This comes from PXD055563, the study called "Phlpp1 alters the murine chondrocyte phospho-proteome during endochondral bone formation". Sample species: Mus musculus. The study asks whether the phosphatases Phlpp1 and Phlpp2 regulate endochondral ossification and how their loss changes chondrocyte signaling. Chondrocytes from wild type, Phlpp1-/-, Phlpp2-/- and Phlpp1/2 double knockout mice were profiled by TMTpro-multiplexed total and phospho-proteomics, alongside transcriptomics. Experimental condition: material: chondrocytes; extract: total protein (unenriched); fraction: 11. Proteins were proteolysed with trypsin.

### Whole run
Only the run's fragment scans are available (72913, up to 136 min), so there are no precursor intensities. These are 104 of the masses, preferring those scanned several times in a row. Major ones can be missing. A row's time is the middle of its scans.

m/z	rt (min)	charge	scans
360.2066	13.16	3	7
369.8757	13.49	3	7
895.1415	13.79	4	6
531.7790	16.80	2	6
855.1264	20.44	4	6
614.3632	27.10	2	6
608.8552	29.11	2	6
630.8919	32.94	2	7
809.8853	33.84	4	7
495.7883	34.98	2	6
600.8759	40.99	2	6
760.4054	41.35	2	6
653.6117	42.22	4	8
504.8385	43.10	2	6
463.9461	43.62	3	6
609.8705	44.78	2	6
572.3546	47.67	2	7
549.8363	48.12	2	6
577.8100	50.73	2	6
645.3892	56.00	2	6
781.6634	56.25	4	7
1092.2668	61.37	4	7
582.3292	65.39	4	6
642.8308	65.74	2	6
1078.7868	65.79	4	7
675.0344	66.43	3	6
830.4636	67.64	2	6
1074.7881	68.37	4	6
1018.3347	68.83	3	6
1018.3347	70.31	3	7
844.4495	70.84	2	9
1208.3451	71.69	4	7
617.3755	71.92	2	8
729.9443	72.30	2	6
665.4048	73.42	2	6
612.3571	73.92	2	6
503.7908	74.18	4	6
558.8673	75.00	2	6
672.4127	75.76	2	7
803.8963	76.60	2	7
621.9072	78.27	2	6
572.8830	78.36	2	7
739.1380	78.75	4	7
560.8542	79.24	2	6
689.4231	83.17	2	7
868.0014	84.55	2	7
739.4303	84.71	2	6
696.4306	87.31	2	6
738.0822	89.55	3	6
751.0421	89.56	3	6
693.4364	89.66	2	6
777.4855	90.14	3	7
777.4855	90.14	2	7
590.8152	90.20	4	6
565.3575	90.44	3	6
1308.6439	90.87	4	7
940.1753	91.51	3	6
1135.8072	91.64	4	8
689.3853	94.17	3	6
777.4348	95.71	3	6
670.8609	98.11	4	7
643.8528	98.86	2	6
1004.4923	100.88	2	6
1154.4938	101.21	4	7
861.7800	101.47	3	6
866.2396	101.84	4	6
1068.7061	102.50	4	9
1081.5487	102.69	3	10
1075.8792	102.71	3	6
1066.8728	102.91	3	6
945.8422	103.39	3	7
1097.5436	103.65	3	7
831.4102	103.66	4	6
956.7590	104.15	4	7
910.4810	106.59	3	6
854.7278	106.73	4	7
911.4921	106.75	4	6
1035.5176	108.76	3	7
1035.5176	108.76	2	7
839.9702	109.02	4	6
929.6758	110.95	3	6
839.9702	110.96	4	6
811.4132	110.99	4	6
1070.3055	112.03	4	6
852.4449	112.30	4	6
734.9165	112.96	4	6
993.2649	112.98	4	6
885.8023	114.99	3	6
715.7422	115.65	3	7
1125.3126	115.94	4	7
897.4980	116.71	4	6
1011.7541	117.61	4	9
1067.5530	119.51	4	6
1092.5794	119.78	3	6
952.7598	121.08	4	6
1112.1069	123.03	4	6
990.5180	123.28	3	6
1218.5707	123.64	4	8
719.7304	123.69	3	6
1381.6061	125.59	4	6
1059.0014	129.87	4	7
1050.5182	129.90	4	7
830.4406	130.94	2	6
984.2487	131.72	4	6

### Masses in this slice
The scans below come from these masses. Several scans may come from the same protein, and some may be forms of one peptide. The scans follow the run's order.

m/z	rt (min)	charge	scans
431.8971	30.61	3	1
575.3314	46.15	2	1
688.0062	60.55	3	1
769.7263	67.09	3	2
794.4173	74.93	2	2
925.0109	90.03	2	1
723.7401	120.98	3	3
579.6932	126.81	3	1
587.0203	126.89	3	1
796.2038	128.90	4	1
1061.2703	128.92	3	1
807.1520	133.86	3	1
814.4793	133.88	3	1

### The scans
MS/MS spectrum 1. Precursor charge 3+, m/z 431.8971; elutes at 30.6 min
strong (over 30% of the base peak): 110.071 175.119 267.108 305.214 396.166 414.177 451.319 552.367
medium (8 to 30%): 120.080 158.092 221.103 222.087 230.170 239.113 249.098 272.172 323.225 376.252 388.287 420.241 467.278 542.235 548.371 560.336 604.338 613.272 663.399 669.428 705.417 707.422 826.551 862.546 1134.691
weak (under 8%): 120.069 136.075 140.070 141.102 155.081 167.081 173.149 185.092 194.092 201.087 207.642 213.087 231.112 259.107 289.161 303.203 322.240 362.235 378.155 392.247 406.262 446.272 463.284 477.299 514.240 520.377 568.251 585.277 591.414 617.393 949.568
Possible identities:
- HEFQAETK[TMTpro] (99%)
Marked peaks:
110.071  imm H
120.080  imm F
201.087  internal AE
239.113  a2
249.098  b2-18
267.108  b2
305.214  tag ion
396.166  b3-18
414.177  b3
451.319  y1
514.240  a4
542.235  b4
552.367  y2
585.277  a5
613.272  b5
663.399  y3-18

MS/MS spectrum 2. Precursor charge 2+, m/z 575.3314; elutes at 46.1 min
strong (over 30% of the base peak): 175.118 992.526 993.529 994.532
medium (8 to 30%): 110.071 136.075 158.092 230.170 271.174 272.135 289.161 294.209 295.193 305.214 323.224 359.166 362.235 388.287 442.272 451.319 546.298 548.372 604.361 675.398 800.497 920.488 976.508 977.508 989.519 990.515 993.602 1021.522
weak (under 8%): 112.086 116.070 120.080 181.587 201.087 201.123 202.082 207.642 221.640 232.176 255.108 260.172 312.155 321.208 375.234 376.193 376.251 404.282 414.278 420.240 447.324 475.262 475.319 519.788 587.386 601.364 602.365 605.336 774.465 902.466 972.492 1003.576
Possible identities:
- [TMTpro]-GLEAVSNR (99%)
Marked peaks:
112.086  imm R-17
158.092  y1-17
175.118  y1
272.135  y2-17
289.161  y2
305.214  tag ion
359.166  y3-17
362.235  b1
376.193  y3
447.324  a2
475.262  y4
475.319  b2
546.298  y5
604.361  b3
675.398  b4
774.465  b5

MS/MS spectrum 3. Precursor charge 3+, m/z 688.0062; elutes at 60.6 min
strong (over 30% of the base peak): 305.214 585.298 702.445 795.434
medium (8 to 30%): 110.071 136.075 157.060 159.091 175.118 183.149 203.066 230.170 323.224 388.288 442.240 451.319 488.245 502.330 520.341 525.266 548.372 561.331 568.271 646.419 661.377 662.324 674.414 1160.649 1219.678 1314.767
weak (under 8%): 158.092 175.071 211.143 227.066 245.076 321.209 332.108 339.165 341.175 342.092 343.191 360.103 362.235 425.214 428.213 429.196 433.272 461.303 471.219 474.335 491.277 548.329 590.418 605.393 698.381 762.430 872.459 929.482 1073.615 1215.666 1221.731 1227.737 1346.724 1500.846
Possible identities:
- SDEDDWSK[TMTpro]PLPPSER (99%)
Marked peaks:
158.092  y1-17
159.091  imm W
175.071  a2
175.118  y1
203.066  b2
305.214  tag ion
332.108  b3
342.092  internal DED-18
360.103  internal DED
471.219  y4-17
488.245  y4
568.271  y5-17
585.298  y5
698.381  y6
795.434  y7
1227.737  y8
1314.767  y9
1500.846  y10

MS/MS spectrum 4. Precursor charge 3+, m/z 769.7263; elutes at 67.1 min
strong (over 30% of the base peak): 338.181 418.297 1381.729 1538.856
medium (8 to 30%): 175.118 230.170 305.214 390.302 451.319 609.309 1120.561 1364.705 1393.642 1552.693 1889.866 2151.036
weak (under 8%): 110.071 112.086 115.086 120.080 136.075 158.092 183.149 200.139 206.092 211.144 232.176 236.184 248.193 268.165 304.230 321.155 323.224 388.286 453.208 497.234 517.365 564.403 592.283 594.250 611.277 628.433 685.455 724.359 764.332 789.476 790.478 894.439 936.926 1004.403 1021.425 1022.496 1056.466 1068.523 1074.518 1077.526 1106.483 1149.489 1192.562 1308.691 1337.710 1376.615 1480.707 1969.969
Possible identities:
- [TMTpro]-IPLGNDNIQQEGDRDYR (99%)
Marked peaks:
112.086  imm R-17
136.075  imm Y
158.092  y1-17
175.118  y1
183.149  internal PL-28
211.144  internal PL
268.165  internal PLG
305.214  tag ion
321.155  y2-17
338.181  y2
390.302  a1
418.297  b1
453.208  y3
497.234  internal PLGND
592.283  y4-17
609.309  y4
611.277  internal PLGNDN
628.433  b3
685.455  b4
764.332  y6-17
936.926  y16-17^2+
1021.425  y8-17
1149.489  y9-17
1376.615  y11-17
1393.642  y11
1889.866  y16
1969.969  b15

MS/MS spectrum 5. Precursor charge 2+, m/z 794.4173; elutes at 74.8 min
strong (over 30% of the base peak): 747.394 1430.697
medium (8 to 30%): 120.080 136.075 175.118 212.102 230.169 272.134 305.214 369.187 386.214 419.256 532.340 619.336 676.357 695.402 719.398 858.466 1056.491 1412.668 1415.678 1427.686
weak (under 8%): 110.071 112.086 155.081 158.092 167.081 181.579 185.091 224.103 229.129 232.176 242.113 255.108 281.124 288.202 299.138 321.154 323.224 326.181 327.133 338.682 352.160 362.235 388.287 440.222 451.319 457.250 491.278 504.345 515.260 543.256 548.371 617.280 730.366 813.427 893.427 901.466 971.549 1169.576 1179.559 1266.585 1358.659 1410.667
Possible identities:
- [TMTpro]-NIYYLC[Carbamidomethyl]APNR (99%)
Marked peaks:
112.086  imm R-17
136.075  imm Y
158.092  y1-17
175.118  y1
272.134  y2-17
305.214  tag ion
369.187  y3-17
386.214  y3
419.256  b1
440.222  y4-17
457.250  y4
504.345  a2
532.340  b2
617.280  y5
695.402  b3
730.366  y6
858.466  b4
893.427  y7
971.549  b5
1056.491  y8
1169.576  y9

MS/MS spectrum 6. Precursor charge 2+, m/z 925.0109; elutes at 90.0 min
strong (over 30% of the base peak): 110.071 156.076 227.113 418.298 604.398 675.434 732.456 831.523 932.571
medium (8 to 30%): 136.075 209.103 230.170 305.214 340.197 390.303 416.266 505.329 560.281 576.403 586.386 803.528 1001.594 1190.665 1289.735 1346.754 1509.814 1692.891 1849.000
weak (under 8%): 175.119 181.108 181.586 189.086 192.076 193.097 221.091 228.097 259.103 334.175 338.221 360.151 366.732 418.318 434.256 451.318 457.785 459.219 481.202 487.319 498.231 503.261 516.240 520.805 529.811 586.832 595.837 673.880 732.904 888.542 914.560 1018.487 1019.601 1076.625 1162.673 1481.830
Possible identities:
- [TMTpro]-ISVAGVTSGNVGYLAH (99%)
Marked peaks:
110.071  imm H
136.075  imm Y
156.076  y1
189.086  internal TS
193.097  internal GY-28
209.103  y2-18
221.091  internal GY
227.113  y2
259.103  internal SGN
305.214  tag ion
334.175  internal GYL
340.197  y3
360.151  internal TSGN
390.303  a1
418.298  b1
487.319  b2-18
503.261  y4
505.329  b2
560.281  y5
576.403  a3
586.386  b3-18
604.398  b3
675.434  b4
732.456  b5
803.528  a6
831.523  b6
914.560  b7-18
932.571  b7
1001.594  b8-18
1018.487  y10
1019.601  b8
1076.625  b9
1162.673  a10
1190.665  b10
1289.735  b11
1346.754  b12
1481.830  a13
1509.814  b13
1849.000  prec

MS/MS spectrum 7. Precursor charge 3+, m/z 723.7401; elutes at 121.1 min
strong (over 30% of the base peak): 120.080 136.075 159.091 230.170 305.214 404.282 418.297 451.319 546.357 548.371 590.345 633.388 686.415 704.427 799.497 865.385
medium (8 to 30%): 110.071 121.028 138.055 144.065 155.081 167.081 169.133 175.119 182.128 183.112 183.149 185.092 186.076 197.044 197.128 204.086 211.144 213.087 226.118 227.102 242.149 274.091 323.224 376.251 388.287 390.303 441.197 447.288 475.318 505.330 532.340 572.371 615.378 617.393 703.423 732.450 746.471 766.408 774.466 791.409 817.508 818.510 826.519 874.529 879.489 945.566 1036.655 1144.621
Possible identities:
- [TMTpro]-INTLQAIWMMDPK[TMTpro] (99%)
Marked peaks:
159.091  imm W
305.214  tag ion
390.303  a1
418.297  b1
451.319  y1
532.340  b2
548.371  y2
615.378  b3-18
633.388  b3
746.471  b4
874.529  b5
945.566  b6

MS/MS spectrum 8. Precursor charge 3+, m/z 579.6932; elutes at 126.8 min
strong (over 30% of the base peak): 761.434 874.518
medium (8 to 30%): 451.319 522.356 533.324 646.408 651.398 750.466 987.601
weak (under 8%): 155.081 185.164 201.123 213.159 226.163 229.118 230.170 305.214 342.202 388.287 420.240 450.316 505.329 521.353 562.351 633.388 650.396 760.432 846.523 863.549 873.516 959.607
Possible identities:
- [TMTpro]-DLLDLLVEAK[TMTpro] (99%)
Marked peaks:
185.164  internal LV-28
201.123  internal LD-28
213.159  internal LV
226.163  y1^2+
229.118  internal LD
305.214  tag ion
342.202  internal LLD
420.240  b1
451.319  y1
505.329  a2
522.356  y2
533.324  b2
633.388  y3-18
646.408  b3
651.398  y3
750.466  y4
761.434  b4
846.523  y5-17
863.549  y5
874.518  b5
959.607  y6-17
987.601  b6

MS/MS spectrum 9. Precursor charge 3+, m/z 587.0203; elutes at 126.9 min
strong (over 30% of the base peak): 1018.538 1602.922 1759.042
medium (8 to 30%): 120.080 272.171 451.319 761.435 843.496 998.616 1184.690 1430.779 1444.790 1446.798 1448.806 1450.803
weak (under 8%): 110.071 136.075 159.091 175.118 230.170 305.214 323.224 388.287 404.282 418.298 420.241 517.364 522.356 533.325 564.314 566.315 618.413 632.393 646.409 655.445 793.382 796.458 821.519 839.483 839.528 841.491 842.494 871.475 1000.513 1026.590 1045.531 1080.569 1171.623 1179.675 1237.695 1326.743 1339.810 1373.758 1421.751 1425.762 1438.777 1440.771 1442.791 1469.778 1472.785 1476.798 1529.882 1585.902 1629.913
Possible identities:
- [TMTpro]-DLLDLLVEAK[TMTpro] with a sodium ion in place of a proton (+21.982 Da); the site is not settled (40%)
Marked peaks:
305.214  tag ion
420.241  b1
451.319  y1
522.356  y2
533.325  b2
618.413  a3
646.409  b3
761.435  b4
998.616  y6
1237.695  b8
1339.810  y9
1759.042  prec

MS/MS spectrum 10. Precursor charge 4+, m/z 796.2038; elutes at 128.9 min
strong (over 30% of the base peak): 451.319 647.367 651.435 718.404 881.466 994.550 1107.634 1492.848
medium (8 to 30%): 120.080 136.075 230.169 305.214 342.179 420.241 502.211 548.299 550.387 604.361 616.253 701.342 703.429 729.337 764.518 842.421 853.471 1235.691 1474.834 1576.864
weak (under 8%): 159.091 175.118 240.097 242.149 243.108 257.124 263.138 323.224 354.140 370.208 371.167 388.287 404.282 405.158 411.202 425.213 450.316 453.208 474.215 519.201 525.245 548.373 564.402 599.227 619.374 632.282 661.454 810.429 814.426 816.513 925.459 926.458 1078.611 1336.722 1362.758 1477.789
Possible identities:
- [TMTpro]-DQVAYLIQQNVIPPFC[Carbamidomethyl]NLLTVK[TMTpro] (99%)
Marked peaks:
120.080  imm F
136.075  imm Y
242.149  internal IQ
243.108  internal QN
257.124  internal QQ
305.214  tag ion
342.179  internal QNV
370.208  internal IQQ
371.167  internal QQN
405.158  internal PFC[Carbamidomethyl]
420.241  b1
451.319  y1
502.211  internal PPFC[Carbamidomethyl]
519.201  internal PFC[Carbamidomethyl]N
548.299  b2
550.387  y2
616.253  internal PPFC[Carbamidomethyl]N
619.374  a3
632.282  internal PFC[Carbamidomethyl]NL
647.367  b3
651.435  y3
718.404  b4
729.337  internal PPFC[Carbamidomethyl]NL
764.518  y4
853.471  a5
881.466  b5
994.550  b6
1107.634  b7
1235.691  b8
1474.834  y10-18
1477.789  b10
1492.848  y10
1576.864  b11

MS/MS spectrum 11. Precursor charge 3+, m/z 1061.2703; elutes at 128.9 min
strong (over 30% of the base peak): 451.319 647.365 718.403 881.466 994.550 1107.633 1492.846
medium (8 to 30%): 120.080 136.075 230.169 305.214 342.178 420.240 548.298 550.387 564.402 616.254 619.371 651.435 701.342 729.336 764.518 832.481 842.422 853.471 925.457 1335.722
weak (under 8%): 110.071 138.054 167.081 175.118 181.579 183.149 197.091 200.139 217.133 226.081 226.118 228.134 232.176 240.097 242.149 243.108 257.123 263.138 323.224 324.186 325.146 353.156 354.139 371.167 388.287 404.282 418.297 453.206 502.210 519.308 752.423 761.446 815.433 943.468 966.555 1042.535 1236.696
Same neutral mass as scan 10, at another charge and at about the same time. Shared peaks include scan 10's b5, b6, b7, y1, y2, y3, y4 and y10.
Possible identities:
- [TMTpro]-DQVAYLIQQNVIPPFC[Carbamidomethyl]NLLTVK[TMTpro] (99%)
Marked peaks:
120.080  imm F
136.075  imm Y
200.139  internal QV-28
228.134  internal QV
242.149  internal IQ
243.108  internal QN
257.123  internal QQ
305.214  tag ion
342.178  internal QNV
371.167  internal QQN
420.240  b1
451.319  y1
502.210  internal PPFC[Carbamidomethyl]
548.298  b2
550.387  y2
616.254  internal PPFC[Carbamidomethyl]N
619.371  a3
647.365  b3
651.435  y3
718.403  b4
729.336  internal PPFC[Carbamidomethyl]NL
764.518  y4
853.471  a5
881.466  b5
966.555  a6
994.550  b6
1107.633  b7
1492.846  y10

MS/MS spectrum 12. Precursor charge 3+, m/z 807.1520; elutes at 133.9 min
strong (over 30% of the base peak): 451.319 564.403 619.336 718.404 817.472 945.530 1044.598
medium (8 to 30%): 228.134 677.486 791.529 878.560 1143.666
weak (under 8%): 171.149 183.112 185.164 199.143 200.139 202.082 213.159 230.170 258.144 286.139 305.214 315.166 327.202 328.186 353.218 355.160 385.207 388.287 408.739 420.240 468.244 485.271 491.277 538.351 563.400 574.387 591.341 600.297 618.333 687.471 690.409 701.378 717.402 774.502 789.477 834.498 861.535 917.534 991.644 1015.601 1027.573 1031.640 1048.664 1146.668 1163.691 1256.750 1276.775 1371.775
Possible identities:
- [TMTpro]-DAQVVQVVLDGLSNILK[TMTpro] (99%)
Marked peaks:
171.149  internal VV-28
185.164  internal VL-28
199.143  internal VV
200.139  internal QV-28
202.082  internal SN
213.159  internal VL
228.134  internal QV
258.144  internal GLS
286.139  internal LDG
305.214  tag ion
315.166  internal LSN
327.202  internal QVV
328.186  internal VLD
385.207  internal VLDG
420.240  b1
451.319  y1
491.277  b2
564.403  y2
591.341  a3
619.336  b3
677.486  y3
690.409  a4
701.378  b4-17
718.404  b4
774.502  y4-17
789.477  a5
791.529  y4
817.472  b5
861.535  y5-17
878.560  y5
917.534  a6
945.530  b6
991.644  y6
1027.573  b7-17
1031.640  y7-17
1044.598  b7
1048.664  y7
1143.666  b8
1146.668  y8-17
1163.691  y8
1256.750  b9
1276.775  y9
1371.775  b10

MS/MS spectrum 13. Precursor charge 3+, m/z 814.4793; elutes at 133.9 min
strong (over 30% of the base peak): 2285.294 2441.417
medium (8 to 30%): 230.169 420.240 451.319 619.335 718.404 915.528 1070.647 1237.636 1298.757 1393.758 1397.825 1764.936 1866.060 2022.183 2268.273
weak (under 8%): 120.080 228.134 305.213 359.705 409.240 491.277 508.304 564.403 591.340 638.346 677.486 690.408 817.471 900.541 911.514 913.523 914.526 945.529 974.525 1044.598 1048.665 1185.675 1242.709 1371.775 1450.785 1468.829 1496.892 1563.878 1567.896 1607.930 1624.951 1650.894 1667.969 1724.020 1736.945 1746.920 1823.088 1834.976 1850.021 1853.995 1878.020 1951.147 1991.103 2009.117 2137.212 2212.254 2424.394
Compared with scan 12, this peptide measures about 21.98 Da heavier. Shared peaks include that scan's b4, b5, b6, b7, y1, y2, y3 and y7. Moved by the same mass: that scan's b10 to 1393.758, y8 to 1185.675, y9 to 1298.757.
Possible identities:
- [TMTpro]-DAQVVQVVLDGLSNILK[TMTpro] plus a sodium ion in place of a proton (+21.982 Da), site not determined (90%)
Marked peaks:
305.213  tag ion
420.240  b1
451.319  y1
491.277  b2
564.403  y2
591.340  a3
619.335  b3
677.486  y3
690.408  y10-18^2+
718.404  b4
817.471  b5
945.529  b6
1044.598  b7
1048.665  y7
1185.675  y8
1298.757  y9
1393.758  b10
1397.825  y10
1450.785  b11
1496.892  y11
1607.930  y12-17
1624.951  y12
1650.894  b13
1724.020  y13
1736.945  a14
1746.920  b14-18
1764.936  b14
1823.088  y14
1850.021  a15
1878.020  b15
1951.147  y15
1991.103  b16
2022.183  y16
2441.417  prec

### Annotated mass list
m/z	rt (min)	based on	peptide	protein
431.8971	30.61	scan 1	HEFQAETK[TMTpro]	Trap1
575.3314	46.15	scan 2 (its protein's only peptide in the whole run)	[TMTpro]-GLEAVSNR	Rc3h1 (rests on one peptide)
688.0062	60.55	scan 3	SDEDDWSK[TMTpro]PLPPSER	Ddx3x (or a close relative)
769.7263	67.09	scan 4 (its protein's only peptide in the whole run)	[TMTpro]-IPLGNDNIQQEGDRDYR	Scaf8 (rests on one peptide)
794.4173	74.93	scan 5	[TMTpro]-NIYYLC[Carbamidomethyl]APNR	Trap1
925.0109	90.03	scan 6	[TMTpro]-ISVAGVTSGNVGYLAH	Got2
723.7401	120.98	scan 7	[TMTpro]-INTLQAIWMMDPK[TMTpro]	Trap1
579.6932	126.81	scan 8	[TMTpro]-DLLDLLVEAK[TMTpro]	Ddx3x (or a close relative)
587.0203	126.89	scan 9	[TMTpro]-DLLDLLVEAK[TMTpro] with a sodium ion in place of a proton (+21.982 Da); the site is not settled (only a guess)	Ddx3x (or a close relative), if the peptide is right
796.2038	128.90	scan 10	[TMTpro]-DQVAYLIQQNVIPPFC[Carbamidomethyl]NLLTVK[TMTpro]	Kpna4
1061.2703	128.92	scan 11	[TMTpro]-DQVAYLIQQNVIPPFC[Carbamidomethyl]NLLTVK[TMTpro]	Kpna4
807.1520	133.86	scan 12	[TMTpro]-DAQVVQVVLDGLSNILK[TMTpro]	Kpna4
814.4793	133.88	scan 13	[TMTpro]-DAQVVQVVLDGLSNILK[TMTpro] with a sodium ion in place of a proton (+21.982 Da); the site is not settled	Kpna4

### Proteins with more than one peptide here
- Scans 1, 5 and 7: 3 peptides of Heat shock protein 75 kDa, mitochondrial (Trap1, Q9CQN1). These scans cover residues 90-97, 294-306 and 498-507 of its 706 residues.
- Scans 3 and 8: 2 peptides of ATP-dependent RNA helicase DDX3X (Ddx3x, Q62167). These scans cover residues 131-145 and 555-564 of its 662 residues. Each could also come from a close relative. Scan 9 may belong here too.
- Scans 10, 11, 12 and 13: 2 peptides of Importin subunit alpha-3 (Kpna4, O35343). These scans cover residues 402-440 of its 521 residues.